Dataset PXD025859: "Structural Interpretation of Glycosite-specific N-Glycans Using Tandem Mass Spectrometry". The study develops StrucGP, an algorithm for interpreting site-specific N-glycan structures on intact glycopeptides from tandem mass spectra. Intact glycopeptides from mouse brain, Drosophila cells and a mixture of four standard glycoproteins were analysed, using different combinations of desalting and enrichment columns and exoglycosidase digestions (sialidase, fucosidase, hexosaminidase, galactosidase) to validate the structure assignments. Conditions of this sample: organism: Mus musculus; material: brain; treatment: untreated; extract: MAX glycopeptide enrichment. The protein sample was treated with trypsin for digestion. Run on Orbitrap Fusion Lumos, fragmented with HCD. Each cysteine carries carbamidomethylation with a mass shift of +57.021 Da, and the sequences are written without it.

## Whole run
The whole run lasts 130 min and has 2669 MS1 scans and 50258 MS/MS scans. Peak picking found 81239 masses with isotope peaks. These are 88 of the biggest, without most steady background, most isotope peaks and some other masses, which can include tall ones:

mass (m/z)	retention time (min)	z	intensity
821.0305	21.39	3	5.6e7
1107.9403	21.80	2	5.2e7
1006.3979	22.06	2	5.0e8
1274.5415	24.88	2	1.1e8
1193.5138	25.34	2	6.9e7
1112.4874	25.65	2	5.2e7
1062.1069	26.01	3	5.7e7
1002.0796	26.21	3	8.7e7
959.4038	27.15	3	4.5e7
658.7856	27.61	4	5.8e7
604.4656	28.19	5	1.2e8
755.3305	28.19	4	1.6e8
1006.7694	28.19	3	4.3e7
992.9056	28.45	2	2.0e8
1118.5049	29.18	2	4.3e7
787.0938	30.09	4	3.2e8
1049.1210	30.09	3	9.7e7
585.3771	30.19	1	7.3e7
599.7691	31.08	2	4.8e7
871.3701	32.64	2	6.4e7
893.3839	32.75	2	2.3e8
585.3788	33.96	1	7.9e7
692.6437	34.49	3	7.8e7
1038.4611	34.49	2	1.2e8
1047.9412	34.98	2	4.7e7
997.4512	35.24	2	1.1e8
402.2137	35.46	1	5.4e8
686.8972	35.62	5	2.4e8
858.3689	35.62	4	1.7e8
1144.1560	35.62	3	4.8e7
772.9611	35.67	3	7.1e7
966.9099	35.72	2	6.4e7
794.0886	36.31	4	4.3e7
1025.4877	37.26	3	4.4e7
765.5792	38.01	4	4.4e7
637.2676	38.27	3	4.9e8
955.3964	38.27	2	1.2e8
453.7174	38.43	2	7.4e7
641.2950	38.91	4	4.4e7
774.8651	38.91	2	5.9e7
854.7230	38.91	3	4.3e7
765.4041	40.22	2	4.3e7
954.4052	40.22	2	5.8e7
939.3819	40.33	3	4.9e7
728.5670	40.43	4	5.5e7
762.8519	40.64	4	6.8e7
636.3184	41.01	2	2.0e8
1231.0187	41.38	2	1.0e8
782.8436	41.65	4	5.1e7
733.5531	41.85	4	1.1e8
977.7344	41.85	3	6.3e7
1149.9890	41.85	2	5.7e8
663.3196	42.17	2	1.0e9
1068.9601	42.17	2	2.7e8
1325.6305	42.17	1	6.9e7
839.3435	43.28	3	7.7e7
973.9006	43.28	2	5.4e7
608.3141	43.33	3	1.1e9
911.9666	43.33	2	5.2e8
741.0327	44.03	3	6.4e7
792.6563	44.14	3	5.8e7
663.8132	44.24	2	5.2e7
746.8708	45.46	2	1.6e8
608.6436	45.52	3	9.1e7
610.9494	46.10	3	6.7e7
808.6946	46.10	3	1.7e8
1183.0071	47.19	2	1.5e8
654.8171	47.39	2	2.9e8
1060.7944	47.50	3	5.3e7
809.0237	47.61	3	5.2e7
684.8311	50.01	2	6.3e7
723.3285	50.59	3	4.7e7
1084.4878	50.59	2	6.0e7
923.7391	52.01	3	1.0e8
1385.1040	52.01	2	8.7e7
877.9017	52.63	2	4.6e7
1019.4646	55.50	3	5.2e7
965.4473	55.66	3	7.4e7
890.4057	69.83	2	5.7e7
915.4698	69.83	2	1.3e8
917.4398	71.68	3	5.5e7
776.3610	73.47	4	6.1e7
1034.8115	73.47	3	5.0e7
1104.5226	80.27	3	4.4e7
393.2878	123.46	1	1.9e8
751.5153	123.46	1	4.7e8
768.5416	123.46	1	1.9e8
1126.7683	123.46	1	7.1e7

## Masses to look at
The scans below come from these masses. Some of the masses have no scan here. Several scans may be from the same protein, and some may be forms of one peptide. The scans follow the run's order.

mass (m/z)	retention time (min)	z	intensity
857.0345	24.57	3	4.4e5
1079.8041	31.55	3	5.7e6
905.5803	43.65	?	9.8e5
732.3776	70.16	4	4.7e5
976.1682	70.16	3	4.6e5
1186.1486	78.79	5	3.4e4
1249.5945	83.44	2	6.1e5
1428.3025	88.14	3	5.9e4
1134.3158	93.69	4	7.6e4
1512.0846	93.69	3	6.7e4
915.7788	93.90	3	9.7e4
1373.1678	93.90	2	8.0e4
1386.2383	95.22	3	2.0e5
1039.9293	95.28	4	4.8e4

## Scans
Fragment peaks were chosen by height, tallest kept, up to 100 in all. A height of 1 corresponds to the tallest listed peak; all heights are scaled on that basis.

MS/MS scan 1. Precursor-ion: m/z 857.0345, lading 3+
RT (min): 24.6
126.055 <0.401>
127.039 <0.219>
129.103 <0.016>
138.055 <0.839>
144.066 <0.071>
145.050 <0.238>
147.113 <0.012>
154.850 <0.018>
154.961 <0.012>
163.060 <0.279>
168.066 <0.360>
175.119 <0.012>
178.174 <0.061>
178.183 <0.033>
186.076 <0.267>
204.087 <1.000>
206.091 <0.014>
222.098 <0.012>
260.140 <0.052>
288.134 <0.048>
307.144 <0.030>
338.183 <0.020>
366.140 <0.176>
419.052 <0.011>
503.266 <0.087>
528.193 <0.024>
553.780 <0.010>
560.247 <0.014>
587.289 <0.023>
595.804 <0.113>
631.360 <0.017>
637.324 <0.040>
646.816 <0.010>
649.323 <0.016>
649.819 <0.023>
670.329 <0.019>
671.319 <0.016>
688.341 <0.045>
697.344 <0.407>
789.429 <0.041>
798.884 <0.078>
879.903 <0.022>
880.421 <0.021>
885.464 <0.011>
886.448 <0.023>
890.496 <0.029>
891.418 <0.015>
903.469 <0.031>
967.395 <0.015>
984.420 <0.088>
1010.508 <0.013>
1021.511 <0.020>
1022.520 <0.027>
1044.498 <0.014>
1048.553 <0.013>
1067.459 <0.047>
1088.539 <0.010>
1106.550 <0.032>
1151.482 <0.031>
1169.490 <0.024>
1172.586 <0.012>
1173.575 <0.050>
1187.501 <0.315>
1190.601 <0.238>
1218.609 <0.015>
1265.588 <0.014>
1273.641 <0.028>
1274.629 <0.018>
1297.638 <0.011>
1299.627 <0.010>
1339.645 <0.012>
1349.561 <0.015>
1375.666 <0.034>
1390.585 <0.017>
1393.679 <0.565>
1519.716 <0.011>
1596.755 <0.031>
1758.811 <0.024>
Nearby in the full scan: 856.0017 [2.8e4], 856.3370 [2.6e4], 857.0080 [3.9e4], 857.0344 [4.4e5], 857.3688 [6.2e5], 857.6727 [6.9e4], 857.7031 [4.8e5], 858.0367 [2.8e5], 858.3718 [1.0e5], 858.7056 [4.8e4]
Labelled peaks: 129.103 is y(1)-18 | 138.055 is ox HexNAc fragment | 144.066 is ox HexNAc fragment | 147.113 is y(1) | 168.066 is ox HexNAc-2H2O | 186.076 is ox HexNAc-H2O | 204.087 is ox HexNAc | 260.140 is a(2) | 288.134 is b(2) | 307.144 is y(2) | 366.140 is ox HexHexNAc | 503.266 is y(4) | 528.193 is ox Hex2HexNAc | 560.247 is b(5) | 595.804 is Y0^2+ | 631.360 is y(5) | 670.329 is b(6)-18 | 671.319 is b(6)-17 | 688.341 is b(6) | 697.344 is Y1^2+ | 789.429 is y(7) | 798.884 is Y2^2+ | 879.903 is Y3^2+ | 885.464 is y(8)-18 | 886.448 is y(8)-17 | 903.469 is y(8) | 1044.498 is b(9) | 1190.601 is Y0 | 1393.679 is Y1 | 1596.755 is Y2 | 1758.811 is Y3
Top hit: TWN(HexNAc2Hex6)GTKPVCK (90%)
Protein: CUB and Sushi multiple domains 2 (Csmd2, V9GX34)

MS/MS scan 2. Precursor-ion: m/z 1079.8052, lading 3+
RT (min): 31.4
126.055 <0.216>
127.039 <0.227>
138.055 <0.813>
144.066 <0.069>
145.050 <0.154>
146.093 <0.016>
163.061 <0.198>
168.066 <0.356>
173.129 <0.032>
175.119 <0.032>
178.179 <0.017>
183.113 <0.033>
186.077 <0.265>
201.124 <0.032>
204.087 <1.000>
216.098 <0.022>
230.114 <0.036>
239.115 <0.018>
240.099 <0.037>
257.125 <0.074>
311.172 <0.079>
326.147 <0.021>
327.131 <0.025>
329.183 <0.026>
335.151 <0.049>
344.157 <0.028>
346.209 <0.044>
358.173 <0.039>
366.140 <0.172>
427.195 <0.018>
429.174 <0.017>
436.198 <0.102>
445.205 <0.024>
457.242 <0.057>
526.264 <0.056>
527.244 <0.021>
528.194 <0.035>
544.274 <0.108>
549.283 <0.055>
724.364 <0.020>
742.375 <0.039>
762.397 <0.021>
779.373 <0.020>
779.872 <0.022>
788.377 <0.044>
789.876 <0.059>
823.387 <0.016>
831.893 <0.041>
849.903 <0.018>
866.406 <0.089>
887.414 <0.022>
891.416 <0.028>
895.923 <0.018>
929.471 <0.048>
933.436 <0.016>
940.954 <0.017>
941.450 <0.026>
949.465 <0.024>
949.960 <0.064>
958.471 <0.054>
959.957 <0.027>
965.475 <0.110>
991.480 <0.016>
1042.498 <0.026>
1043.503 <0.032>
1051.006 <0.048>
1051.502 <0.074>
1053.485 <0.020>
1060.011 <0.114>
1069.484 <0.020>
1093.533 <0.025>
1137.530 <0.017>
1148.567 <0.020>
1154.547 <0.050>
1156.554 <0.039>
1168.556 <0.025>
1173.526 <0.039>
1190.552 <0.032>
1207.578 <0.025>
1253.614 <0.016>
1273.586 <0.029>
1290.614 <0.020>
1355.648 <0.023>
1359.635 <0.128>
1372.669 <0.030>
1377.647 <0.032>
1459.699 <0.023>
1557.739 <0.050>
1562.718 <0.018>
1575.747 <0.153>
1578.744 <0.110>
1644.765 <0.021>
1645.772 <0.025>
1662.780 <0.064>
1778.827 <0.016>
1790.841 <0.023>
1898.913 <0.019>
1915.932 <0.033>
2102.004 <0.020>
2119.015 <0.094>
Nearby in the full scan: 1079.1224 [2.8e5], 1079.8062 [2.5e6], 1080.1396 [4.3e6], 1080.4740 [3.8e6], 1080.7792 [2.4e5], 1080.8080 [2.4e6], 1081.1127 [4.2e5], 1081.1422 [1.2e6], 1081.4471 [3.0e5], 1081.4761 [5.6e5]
Labelled peaks: -
Top hit: no confident match

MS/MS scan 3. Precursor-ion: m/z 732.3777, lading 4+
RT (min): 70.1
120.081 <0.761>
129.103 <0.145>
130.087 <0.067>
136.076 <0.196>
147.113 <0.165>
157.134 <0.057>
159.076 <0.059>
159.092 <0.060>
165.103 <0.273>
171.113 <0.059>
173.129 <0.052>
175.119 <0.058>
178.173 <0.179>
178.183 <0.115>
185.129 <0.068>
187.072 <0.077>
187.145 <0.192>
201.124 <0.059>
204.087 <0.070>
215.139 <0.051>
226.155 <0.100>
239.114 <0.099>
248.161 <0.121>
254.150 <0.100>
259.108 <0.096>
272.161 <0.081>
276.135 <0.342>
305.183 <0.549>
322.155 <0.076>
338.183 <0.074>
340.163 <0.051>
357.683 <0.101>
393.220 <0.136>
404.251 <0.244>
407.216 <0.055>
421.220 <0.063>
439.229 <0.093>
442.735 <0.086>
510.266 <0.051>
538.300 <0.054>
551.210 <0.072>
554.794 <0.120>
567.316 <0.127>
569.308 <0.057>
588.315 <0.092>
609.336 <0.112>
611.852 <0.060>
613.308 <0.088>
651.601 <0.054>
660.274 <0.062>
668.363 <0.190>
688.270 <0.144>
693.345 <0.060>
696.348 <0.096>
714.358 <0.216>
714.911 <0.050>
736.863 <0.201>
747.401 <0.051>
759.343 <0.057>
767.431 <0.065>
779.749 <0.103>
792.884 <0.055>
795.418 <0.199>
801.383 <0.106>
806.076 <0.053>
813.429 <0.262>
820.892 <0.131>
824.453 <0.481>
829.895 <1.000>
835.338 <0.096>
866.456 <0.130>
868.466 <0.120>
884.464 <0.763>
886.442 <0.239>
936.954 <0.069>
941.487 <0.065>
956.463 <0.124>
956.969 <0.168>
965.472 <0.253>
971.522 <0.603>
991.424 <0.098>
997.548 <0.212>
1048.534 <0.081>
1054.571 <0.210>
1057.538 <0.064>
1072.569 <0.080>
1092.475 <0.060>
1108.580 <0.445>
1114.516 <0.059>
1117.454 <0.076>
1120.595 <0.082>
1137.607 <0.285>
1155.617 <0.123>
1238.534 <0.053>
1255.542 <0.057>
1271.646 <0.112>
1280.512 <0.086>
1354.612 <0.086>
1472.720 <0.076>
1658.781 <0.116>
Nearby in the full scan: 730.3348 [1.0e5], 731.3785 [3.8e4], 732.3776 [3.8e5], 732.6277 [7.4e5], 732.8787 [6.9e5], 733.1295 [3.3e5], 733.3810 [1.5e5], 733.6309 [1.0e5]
Labelled peaks: 120.081 is Imm-F | 129.103 is y(1)-18 | 130.087 is y(1)-17 | 136.076 is Imm-Y | 147.113 is y(1) | 157.134 is int. AL-28 | 159.076 is int. GT | 171.113 is int. VA | 173.129 is int. VT-28 | 185.129 is int. AL | 187.072 is int. GE | 187.145 is int. TI-28 | 201.124 is int. VT | 215.139 is int. TI | 239.114 is int. TH | 248.161 is y(2) | 254.150 is int. TVA-18 | 259.108 is b(2)-17 | 272.161 is int. TVA | 276.135 is b(2) | 305.183 is y(3) | 338.183 is int. VTH | 340.163 is int. THT | 357.683 is b(6)^2+ | 404.251 is y(4) | 407.216 is b(7)^2+ | 439.229 is int. VTHT | 442.735 is b(8)^2+ | 554.794 is y(10)^2+ | 567.316 is y(5) | 569.308 is b(11)-18^2+ | 613.308 is b(5) | 668.363 is y(6) | 693.345 is y(12)^2+ | 696.348 is b(6)-18 | 714.358 is b(6) | 736.863 is y(13)^2+ | 767.431 is y(7) | 795.418 is b(7)-18 | 801.383 is y(14)^2+ | 813.429 is b(7) | 820.892 is y(15)-18^2+ | 824.453 is y(8) | 829.895 is y(15)^2+ | 866.456 is b(8)-18 | 884.464 is b(8) | 886.442 is y(16)^2+ | 936.954 is y(17)^2+ | 956.463 is y(18)-18^2+ | 956.969 is y(18)-18^2+ iso1 | 965.472 is y(18)^2+ | 971.522 is y(9) | 997.548 is b(9) | 1048.534 is y(20)-18^2+ | 1054.571 is b(10) | 1057.538 is y(20)^2+ | 1108.580 is y(10) | 1137.607 is b(11)-18 | 1155.617 is b(11) | 1271.646 is y(11) | 1472.720 is y(13) | 1658.781 is y(15)
Top hit: FQVTHTVALGTIGESNYHFGVTYVGTK (99%)
Protein: Mitochondrial import receptor subunit TOM40 homolog (Tomm40, Q9QYA2)

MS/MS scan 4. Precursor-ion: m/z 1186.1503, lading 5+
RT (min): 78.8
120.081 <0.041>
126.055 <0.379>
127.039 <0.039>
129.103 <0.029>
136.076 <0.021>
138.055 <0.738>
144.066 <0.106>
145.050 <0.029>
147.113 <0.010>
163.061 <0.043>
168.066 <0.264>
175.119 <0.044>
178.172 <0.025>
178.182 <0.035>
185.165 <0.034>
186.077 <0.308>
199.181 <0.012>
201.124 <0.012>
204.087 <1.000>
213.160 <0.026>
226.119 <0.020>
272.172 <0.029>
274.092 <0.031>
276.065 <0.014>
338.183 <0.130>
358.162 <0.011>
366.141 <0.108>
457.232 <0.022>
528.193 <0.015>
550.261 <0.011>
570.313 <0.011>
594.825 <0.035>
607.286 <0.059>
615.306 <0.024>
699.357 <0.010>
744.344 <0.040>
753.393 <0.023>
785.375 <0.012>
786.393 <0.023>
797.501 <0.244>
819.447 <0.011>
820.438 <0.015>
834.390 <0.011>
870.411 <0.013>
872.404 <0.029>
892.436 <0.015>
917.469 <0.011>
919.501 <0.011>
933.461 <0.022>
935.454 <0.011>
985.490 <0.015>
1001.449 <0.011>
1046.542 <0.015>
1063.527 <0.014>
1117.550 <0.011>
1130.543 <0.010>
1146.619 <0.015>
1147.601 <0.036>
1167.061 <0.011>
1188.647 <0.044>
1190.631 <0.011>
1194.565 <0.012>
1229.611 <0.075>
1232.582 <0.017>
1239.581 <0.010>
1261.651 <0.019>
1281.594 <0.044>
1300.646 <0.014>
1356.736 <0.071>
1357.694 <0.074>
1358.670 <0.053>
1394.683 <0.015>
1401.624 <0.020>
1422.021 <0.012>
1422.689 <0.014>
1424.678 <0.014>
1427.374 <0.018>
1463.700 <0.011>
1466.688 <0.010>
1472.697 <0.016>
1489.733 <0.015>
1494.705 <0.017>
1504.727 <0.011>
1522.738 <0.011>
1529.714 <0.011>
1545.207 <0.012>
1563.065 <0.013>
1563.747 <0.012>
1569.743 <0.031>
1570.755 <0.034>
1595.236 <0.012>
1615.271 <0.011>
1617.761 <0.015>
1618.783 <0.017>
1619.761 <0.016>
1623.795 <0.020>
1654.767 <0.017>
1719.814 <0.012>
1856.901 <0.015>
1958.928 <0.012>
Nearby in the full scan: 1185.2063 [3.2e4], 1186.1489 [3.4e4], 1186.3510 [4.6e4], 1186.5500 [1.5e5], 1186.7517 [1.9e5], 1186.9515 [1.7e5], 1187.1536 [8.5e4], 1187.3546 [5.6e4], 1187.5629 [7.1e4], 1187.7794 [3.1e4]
Labelled peaks: -
Top hit: unassigned

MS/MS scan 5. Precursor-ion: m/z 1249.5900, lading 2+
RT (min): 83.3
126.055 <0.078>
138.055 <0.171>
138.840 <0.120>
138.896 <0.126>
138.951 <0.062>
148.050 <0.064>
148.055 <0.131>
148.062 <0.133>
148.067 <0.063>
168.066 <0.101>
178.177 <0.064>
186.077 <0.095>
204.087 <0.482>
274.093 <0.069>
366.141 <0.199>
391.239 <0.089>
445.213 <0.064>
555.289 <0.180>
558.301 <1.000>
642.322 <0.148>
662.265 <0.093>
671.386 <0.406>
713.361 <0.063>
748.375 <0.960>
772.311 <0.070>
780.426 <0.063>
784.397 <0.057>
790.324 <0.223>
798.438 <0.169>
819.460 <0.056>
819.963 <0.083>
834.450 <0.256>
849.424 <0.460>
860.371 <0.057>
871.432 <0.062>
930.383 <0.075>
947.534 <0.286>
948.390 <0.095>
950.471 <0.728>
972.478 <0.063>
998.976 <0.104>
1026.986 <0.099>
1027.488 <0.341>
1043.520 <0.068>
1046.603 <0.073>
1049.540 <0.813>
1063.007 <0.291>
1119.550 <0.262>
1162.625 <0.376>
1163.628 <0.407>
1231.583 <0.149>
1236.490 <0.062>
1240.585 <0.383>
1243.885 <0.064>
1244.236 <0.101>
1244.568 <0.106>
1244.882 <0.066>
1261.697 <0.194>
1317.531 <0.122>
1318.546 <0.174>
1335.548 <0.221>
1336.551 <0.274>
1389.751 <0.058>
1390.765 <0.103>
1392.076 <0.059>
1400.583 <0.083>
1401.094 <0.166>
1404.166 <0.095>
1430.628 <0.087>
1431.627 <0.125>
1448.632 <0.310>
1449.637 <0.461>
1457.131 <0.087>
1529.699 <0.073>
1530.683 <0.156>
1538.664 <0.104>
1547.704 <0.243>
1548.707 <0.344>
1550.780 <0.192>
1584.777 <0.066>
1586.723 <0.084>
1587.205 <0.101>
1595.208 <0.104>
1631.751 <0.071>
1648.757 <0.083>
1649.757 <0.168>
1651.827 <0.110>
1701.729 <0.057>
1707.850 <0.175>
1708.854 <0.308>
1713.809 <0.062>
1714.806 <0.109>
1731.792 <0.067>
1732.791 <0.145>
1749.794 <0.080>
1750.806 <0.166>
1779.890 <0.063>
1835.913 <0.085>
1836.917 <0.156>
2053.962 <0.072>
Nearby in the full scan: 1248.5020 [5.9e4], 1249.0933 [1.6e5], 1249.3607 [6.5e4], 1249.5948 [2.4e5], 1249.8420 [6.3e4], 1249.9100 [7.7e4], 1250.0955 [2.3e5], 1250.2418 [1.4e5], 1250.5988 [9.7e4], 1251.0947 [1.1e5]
Labelled peaks: 391.239 is y(3) | 445.213 is b(4) | 662.265 is b(6) | 748.375 is y(6) | 772.311 is b(8)-18 | 790.324 is b(8) | 849.424 is y(7) | 930.383 is b(10)-18 | 948.390 is b(10) | 950.471 is y(8) | 998.976 is y(18)^2+ | 1027.488 is y(19)^2+ | 1049.540 is y(9) | 1063.007 is y(20)^2+ | 1119.550 is y(21)^2+ | 1162.625 is y(10) | 1163.628 is y(10) iso1 | 1240.585 is parent-18^2+ | 1261.697 is y(11) | 1318.546 is b(13)-18 | 1336.551 is b(13) | 1390.765 is y(12) | 1431.627 is b(14)-18 | 1449.637 is b(14) | 1530.683 is b(15)-18 | 1548.707 is b(15) | 1550.780 is y(13) | 1631.751 is b(16)-18 | 1649.757 is b(16) | 1651.827 is y(14) | 1708.854 is y(15) | 1732.791 is b(17)-18 | 1750.806 is b(17) | 1779.890 is y(16) | 1836.917 is y(17) | 2053.962 is y(19)
Top hit: EMLAGCGAGTCQ(deam)VIVTTPMEMLK (98%)
Protein: Mitochondrial glutamate carrier 1 (Slc25a22, Q9D6M3)

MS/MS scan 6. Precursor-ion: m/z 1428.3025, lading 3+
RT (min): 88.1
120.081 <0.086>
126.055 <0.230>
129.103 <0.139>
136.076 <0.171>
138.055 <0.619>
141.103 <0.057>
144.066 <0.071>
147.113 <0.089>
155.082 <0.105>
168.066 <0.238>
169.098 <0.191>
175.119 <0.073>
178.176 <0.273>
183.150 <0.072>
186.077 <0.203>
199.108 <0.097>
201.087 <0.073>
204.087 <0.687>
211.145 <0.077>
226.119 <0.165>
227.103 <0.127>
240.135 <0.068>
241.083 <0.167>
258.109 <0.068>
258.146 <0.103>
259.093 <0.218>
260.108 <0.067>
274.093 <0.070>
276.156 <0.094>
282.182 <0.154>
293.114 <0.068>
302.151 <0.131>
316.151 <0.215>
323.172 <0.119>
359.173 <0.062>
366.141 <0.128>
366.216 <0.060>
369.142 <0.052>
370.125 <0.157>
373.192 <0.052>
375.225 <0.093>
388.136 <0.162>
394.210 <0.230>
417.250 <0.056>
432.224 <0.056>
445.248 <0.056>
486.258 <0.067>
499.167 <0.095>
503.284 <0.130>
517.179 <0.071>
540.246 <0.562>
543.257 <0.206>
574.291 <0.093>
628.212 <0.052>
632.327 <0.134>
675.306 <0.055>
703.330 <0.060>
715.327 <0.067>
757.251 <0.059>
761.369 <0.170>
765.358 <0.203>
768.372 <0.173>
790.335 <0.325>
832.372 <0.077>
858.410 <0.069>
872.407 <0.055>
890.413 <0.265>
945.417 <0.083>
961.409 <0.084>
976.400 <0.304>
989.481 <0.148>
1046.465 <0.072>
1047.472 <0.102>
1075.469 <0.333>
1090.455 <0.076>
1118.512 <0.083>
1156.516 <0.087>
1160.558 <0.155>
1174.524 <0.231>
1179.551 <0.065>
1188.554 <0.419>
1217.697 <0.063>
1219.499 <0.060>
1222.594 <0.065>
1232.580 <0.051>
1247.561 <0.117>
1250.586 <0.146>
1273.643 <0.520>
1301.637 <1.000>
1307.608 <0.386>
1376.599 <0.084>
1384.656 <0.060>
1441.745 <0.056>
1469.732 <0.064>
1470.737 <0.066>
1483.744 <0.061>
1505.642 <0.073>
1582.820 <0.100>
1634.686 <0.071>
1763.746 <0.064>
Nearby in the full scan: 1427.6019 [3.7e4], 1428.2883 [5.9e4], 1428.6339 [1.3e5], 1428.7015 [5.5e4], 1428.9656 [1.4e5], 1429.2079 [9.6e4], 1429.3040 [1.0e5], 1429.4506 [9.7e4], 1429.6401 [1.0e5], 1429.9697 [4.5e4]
Labelled peaks: 129.103 is y(1)-18 | 136.076 is Imm-Y | 147.113 is y(1) | 258.146 is y(2)-18 | 276.156 is y(2) | 282.182 is int. LPA | 370.125 is int. EEE-18 | 375.225 is y(3) | 388.136 is int. EEE | 445.248 is int. PALY | 486.258 is y(4)-17 | 503.284 is y(4) | 517.179 is int. EEEE | 574.291 is int. PALYE | 632.327 is y(5) | 675.306 is b(6) | 703.330 is int. PALYEE | 761.369 is y(6) | 790.335 is b(7) | 872.407 is y(7)-18 | 890.413 is y(7) | 976.400 is b(9) | 989.481 is y(8) | 1047.472 is a(10) | 1075.469 is b(10) | 1160.558 is a(11) | 1188.554 is b(11) | 1247.561 is y(10) | 1273.643 is a(12) | 1301.637 is b(12) | 1376.599 is y(11) | 1469.732 is b(14) | 1470.737 is b(14) iso1 | 1505.642 is y(12) | 1582.820 is b(15) | 1634.686 is y(13) | 1763.746 is y(14)
Top hit: RGMQAMDGEVLLPALYEEEEEEEEEEEEVEEEQVEK (99%)
Protein: Coiled-coil domain containing 136 (Ccdc136, E9QP94)

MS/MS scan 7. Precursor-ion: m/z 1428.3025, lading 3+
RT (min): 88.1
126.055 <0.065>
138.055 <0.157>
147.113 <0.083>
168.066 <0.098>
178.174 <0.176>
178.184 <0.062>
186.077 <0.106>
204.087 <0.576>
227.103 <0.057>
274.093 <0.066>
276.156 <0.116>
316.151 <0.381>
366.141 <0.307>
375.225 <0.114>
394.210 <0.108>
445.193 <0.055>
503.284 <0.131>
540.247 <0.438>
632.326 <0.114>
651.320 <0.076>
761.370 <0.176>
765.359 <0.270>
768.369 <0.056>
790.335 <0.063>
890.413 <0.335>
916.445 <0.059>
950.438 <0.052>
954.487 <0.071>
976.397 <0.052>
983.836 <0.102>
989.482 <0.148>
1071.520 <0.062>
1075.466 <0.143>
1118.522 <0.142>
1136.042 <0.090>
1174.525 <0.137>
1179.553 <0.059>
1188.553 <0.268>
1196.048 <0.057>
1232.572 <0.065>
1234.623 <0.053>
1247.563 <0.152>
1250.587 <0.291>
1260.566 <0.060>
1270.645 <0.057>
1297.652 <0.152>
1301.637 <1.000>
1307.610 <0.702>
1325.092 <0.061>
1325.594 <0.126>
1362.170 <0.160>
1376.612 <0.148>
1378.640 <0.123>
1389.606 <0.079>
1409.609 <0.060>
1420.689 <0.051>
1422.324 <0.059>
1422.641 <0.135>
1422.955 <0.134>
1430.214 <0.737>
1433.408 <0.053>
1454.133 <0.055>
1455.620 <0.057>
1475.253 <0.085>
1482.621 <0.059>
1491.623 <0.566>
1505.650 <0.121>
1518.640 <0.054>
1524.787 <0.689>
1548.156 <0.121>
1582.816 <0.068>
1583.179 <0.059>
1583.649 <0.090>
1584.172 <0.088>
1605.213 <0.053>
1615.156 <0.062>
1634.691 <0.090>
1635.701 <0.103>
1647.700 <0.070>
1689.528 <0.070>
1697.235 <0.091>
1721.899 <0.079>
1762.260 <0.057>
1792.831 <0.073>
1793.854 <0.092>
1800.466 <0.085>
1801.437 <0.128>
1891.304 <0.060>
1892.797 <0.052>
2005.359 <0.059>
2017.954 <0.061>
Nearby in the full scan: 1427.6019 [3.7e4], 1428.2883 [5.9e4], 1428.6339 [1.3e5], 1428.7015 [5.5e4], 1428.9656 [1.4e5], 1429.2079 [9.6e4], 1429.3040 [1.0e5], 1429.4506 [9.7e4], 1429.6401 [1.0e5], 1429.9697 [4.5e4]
Same precursor as scan 6 and at about the same time. Shared peaks include scan 6's y(5), y(6), y(7), y(8), y(10), y(11), y(12) and y(13).
Labelled peaks: 147.113 is y(1) | 276.156 is y(2) | 375.225 is y(3) | 503.284 is y(4) | 632.326 is y(5) | 651.320 is b(12)^2+ | 761.370 is y(6) | 790.335 is b(7) | 890.413 is y(7) | 976.397 is b(9) | 989.482 is y(8) | 1075.466 is b(10) | 1118.522 is y(9) | 1188.553 is b(11) | 1196.048 is b(21)^2+ | 1247.563 is y(10) | 1260.566 is b(22)^2+ | 1301.637 is b(12) | 1325.092 is b(23)^2+ | 1325.594 is b(23)^2+ iso1 | 1376.612 is y(11) | 1389.606 is b(24)^2+ | 1454.133 is b(25)^2+ | 1482.621 is y(24)-18^2+ | 1491.623 is y(24)^2+ | 1505.650 is y(12) | 1548.156 is y(25)^2+ | 1582.816 is b(15) | 1583.179 is b(27)^2+ | 1634.691 is y(13) | 1635.701 is y(13) iso1 | 1647.700 is b(28)^2+ | 1697.235 is b(29)^2+ | 1892.797 is y(15)
Top hit: RGMQAMDGEVLLPALYEEEEEEEEEEEEVEEEQVEK (99%)
Protein: Coiled-coil domain containing 136 (Ccdc136, E9QP94)

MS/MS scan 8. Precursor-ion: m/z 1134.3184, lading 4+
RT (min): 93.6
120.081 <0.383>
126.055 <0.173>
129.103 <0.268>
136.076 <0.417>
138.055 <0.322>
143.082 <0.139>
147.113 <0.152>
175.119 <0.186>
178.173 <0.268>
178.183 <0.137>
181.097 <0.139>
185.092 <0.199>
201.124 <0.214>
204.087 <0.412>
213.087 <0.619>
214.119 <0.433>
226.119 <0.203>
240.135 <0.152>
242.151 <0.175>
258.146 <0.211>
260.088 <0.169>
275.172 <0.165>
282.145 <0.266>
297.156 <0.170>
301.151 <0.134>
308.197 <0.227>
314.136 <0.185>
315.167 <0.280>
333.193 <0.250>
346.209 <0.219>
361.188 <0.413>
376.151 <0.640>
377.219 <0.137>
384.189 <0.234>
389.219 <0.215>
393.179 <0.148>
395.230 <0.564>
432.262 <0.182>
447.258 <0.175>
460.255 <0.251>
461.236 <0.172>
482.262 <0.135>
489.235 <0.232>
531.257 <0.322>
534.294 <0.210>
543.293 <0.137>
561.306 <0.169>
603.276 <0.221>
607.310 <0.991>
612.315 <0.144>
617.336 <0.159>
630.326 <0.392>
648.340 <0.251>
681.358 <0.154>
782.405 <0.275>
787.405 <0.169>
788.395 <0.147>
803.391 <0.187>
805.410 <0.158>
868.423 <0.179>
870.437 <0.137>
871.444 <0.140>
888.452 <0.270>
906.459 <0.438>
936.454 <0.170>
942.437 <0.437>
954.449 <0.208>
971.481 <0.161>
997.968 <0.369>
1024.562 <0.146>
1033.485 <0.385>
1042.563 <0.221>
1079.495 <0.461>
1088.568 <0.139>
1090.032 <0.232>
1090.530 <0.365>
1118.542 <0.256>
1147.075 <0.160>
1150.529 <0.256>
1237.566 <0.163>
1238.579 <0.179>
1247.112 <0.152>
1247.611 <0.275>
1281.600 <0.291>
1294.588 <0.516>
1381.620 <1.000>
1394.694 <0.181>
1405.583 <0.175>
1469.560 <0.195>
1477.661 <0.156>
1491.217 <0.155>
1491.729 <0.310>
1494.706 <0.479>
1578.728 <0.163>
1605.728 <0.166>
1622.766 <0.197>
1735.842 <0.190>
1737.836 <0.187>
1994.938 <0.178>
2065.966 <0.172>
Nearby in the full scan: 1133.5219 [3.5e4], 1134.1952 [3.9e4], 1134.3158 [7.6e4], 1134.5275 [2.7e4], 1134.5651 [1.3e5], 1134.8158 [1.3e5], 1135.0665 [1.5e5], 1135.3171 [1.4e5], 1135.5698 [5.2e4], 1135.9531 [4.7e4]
Labelled peaks: 120.081 is Imm-F | 129.103 is y(1)-18 | 136.076 is Imm-Y | 143.082 is b(2) | 147.113 is y(1) | 185.092 is int. SP | 201.124 is int. VT | 213.087 is int. PD | 214.119 is b(3) | 242.151 is int. LQ | 258.146 is y(2)-17 | 260.088 is int. SGD | 275.172 is y(2) | 282.145 is int. SPP | 297.156 is int. INS-18 | 301.151 is int. TAQ | 308.197 is int. PPL | 314.136 is int. DPT | 315.167 is int. INS | 333.193 is a(4) | 346.209 is y(3) | 361.188 is b(4) | 376.151 is int. PDY | 389.219 is int. AAFV | 395.230 is int. SPPL | 432.262 is a(5) | 447.258 is y(4) | 460.255 is b(5) | 489.235 is int. PDYI | 534.294 is y(5) | 543.293 is b(6)-18 | 561.306 is b(6) | 603.276 is int. PDYIN | 607.310 is int. PPLSPD | 630.326 is b(7)-18 | 648.340 is b(7) | 681.358 is y(6) | 782.405 is y(7) | 868.423 is y(16)^2+ | 942.437 is y(8) | 954.449 is y(18)^2+ | 997.968 is y(19)^2+ | 1033.485 is y(20)^2+ | 1042.563 is b(11) | 1079.495 is y(9) | 1090.032 is y(21)^2+ | 1090.530 is y(21)^2+ iso1 | 1150.529 is y(10) | 1237.566 is y(11) | 1238.579 is y(11) iso1 | 1247.112 is y(24)^2+ | 1247.611 is y(24)^2+ iso1 | 1294.588 is y(12) | 1381.620 is y(13) | 1477.661 is y(14)-17 | 1491.217 is y(28)^2+ | 1491.729 is y(28)^2+ iso1 | 1494.706 is y(14) | 1605.728 is y(15)-17 | 1622.766 is y(15) | 1735.842 is y(16) | 1737.836 is y(33)-18^2+ | 1994.938 is y(19) | 2065.966 is y(20)
Top hit: AAAFVTSPPLSPDPTTPDYINSLLASGDLQLSGSAHCTFSTAQK (90%)

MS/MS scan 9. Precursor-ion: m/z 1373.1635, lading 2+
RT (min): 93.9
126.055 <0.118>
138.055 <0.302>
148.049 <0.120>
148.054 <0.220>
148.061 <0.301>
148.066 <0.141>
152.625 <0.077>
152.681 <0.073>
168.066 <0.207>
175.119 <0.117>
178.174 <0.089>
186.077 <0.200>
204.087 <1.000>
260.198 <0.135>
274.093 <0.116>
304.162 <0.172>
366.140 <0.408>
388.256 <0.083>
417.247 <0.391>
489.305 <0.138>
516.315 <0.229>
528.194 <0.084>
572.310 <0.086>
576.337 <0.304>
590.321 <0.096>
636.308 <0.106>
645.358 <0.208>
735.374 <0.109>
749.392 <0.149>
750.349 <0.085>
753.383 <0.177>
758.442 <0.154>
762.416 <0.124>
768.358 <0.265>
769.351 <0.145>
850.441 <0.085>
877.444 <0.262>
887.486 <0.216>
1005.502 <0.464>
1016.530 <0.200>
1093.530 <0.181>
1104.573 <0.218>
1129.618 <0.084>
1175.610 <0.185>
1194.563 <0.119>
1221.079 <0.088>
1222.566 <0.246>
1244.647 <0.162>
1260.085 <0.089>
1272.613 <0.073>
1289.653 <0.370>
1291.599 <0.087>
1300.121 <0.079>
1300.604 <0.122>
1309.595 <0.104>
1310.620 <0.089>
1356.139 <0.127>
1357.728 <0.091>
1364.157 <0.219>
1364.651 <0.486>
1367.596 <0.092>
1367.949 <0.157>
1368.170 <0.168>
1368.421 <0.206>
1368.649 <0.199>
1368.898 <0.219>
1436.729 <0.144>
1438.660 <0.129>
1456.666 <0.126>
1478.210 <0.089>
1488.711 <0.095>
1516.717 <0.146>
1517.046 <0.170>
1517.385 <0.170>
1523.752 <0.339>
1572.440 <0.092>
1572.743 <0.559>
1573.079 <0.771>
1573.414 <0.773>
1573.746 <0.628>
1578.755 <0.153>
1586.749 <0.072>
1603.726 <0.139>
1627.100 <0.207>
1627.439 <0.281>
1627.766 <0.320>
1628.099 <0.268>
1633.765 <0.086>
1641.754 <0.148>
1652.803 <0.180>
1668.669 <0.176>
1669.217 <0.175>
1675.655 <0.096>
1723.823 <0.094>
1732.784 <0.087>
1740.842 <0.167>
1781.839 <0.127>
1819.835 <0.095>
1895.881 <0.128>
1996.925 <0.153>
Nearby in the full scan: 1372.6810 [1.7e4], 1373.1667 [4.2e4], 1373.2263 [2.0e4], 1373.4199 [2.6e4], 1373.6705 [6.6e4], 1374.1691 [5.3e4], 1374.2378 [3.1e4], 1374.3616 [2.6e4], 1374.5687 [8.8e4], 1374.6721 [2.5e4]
Labelled peaks: 260.198 is y(2) | 388.256 is y(3) | 489.305 is y(4) | 576.337 is y(5) | 636.308 is b(5) | 749.392 is b(6) | 753.383 is y(13)-18^2+ | 762.416 is y(6) | 850.441 is b(7) | 877.444 is y(7) | 1005.502 is y(8) | 1093.530 is b(9) | 1104.573 is y(9) | 1175.610 is y(10) | 1194.563 is y(20)^2+ | 1222.566 is b(10) | 1260.085 is y(21)^2+ | 1289.653 is y(11) | 1291.599 is b(11)-18 | 1309.595 is b(11) | 1364.157 is parent-18^2+ | 1364.651 is parent-17^2+ | 1436.729 is y(12) | 1438.660 is b(12)-18 | 1456.666 is b(12) | 1523.752 is y(13) | 1641.754 is b(14) | 1652.803 is y(14) | 1781.839 is y(15) | 1895.881 is y(16) | 1996.925 is y(17)
Top hit: ILMYDITNEESFNAVQDWSTQIK (99%)
Protein: Ras-related protein Rab-3C (Rab3c, P62823) (or a close relative)

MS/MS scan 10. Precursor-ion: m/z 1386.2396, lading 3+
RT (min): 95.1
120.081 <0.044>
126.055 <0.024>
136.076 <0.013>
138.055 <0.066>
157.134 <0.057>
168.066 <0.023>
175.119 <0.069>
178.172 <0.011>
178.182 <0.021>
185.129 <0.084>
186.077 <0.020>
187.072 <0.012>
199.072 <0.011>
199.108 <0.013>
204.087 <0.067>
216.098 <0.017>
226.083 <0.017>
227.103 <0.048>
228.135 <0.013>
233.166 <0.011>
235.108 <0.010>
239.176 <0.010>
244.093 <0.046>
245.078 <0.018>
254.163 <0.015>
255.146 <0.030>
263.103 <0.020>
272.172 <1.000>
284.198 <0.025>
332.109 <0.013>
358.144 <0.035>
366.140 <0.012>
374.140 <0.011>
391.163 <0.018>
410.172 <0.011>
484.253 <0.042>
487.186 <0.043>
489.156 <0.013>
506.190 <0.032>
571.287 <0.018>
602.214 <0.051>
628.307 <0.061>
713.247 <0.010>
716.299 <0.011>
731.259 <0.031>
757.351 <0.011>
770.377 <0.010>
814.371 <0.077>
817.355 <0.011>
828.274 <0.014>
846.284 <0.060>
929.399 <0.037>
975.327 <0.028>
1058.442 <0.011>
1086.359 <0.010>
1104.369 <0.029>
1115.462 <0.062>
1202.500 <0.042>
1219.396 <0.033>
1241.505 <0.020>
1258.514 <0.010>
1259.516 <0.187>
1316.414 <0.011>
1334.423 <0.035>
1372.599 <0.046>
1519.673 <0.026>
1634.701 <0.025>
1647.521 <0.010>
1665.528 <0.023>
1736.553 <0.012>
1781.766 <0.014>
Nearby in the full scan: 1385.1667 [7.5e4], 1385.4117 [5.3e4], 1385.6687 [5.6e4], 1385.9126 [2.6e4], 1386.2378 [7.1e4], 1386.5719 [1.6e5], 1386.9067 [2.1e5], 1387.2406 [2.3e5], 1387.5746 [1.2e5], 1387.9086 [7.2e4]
Labelled peaks: 120.081 is Imm-F | 157.134 is a(2) | 175.119 is y(1) | 185.129 is b(2) | 187.072 is int. DA | 199.108 is int. PE-28 | 216.098 is int. NE-28 | 226.083 is int. NE-18 | 227.103 is int. PE | 228.135 is int. IN | 235.108 is int. FD-28 | 244.093 is int. NE | 245.078 is int. ED | 254.163 is y(2)-18 | 255.146 is y(2)-17 | 263.103 is int. FD | 272.172 is y(2) | 284.198 is b(3) | 332.109 is int. DSE | 358.144 is int. PEM | 391.163 is int. NEF | 410.172 is int. FDF | 484.253 is y(4) | 487.186 is int. PEME | 506.190 is int. NEFD | 571.287 is y(5) | 602.214 is int. PEMED | 628.307 is y(6) | 731.259 is int. PEMEDE | 757.351 is y(7) | 770.377 is b(7) | 814.371 is y(8) | 929.399 is y(9) | 1058.442 is y(10) | 1115.462 is y(11) | 1202.500 is y(12) | 1241.505 is y(13)-18 | 1258.514 is b(11) | 1259.516 is y(13) | 1372.599 is y(14) | 1519.673 is y(15) | 1634.701 is y(16) | 1781.766 is y(17)
Top hit: ALVPEMEDEDEEDDSEDAINEFDFLGSGEDGEGSPDPR (99%)
Protein: Striatin-4 (Strn4, P58404)

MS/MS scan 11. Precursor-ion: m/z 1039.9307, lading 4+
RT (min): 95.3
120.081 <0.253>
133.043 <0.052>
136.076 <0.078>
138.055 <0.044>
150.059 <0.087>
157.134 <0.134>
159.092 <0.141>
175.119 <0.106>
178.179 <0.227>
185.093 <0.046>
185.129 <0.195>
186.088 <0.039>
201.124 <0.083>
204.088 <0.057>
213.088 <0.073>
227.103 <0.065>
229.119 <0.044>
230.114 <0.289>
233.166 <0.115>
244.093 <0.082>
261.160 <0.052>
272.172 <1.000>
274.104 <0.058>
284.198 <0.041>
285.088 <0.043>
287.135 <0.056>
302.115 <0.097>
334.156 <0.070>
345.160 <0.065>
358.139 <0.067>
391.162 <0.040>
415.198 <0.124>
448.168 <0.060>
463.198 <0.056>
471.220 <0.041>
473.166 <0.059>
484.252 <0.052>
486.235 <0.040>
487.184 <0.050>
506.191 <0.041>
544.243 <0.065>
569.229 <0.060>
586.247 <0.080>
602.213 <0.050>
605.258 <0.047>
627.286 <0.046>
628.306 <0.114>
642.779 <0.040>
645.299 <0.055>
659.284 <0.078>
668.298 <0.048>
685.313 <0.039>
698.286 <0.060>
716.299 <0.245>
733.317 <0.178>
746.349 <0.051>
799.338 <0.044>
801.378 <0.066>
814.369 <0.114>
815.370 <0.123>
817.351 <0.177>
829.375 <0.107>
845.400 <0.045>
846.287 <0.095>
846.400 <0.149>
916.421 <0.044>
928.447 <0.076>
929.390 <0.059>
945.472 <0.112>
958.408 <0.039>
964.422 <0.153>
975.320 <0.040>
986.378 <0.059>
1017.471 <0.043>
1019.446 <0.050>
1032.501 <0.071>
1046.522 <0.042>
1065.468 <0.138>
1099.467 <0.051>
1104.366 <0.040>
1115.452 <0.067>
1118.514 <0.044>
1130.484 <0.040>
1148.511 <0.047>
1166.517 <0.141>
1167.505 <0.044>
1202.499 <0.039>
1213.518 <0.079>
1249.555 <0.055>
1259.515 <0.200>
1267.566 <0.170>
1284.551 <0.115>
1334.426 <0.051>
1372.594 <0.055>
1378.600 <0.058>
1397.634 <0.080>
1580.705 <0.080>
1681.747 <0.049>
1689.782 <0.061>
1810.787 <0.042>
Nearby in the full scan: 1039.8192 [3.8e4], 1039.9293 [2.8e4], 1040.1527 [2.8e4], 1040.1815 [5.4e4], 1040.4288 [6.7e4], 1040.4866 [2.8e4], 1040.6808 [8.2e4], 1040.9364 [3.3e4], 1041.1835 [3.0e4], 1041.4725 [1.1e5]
Same neutral mass as scan 10, at another charge and at about the same time. Recurring here: scan 10's y(4), y(6), y(8), y(9), y(11), y(12), y(13) and y(14).
Labelled peaks: 120.081 is Imm-F | 157.134 is a(2) | 175.119 is y(1) | 185.129 is b(2) | 244.093 is int. GEG | 272.172 is y(2) | 274.104 is int. SGE | 284.198 is b(3) | 391.162 is int. NEF | 484.252 is y(4) | 487.184 is int. PEME | 506.191 is int. NEFD | 602.213 is int. PEMED | 628.306 is y(6) | 814.369 is y(8) | 929.390 is y(9) | 1115.452 is y(11) | 1202.499 is y(12) | 1259.515 is y(13) | 1372.594 is y(14)
Top hit: ALVPEMEDEDEEDDSEDAINEFDFLGSGEDGEGSPDPR (90%)
Protein: Striatin-4 (Strn4, P58404)

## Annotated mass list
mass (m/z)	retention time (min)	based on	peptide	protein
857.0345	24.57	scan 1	TWN(HexNAc2Hex6)GTKPVCK	Csmd2
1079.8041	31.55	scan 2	unknown	-
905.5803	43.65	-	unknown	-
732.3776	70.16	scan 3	FQVTHTVALGTIGESNYHFGVTYVGTK	Tomm40
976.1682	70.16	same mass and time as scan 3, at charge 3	FQVTHTVALGTIGESNYHFGVTYVGTK	Tomm40
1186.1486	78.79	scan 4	unknown	-
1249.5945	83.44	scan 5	EMLAGCGAGTCQ(deam)VIVTTPMEMLK	Slc25a22
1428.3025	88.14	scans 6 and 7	RGMQAMDGEVLLPALYEEEEEEEEEEEEVEEEQVEK	Ccdc136
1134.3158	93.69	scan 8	AAAFVTSPPLSPDPTTPDYINSLLASGDLQLSGSAHCTFSTAQK	-
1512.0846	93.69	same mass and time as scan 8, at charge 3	AAAFVTSPPLSPDPTTPDYINSLLASGDLQLSGSAHCTFSTAQK	-
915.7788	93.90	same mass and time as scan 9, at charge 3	ILMYDITNEESFNAVQDWSTQIK	Rab3c (or a close relative)
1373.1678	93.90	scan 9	ILMYDITNEESFNAVQDWSTQIK	Rab3c (or a close relative)
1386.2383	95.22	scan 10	ALVPEMEDEDEEDDSEDAINEFDFLGSGEDGEGSPDPR	Strn4
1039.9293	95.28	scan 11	ALVPEMEDEDEEDDSEDAINEFDFLGSGEDGEGSPDPR	Strn4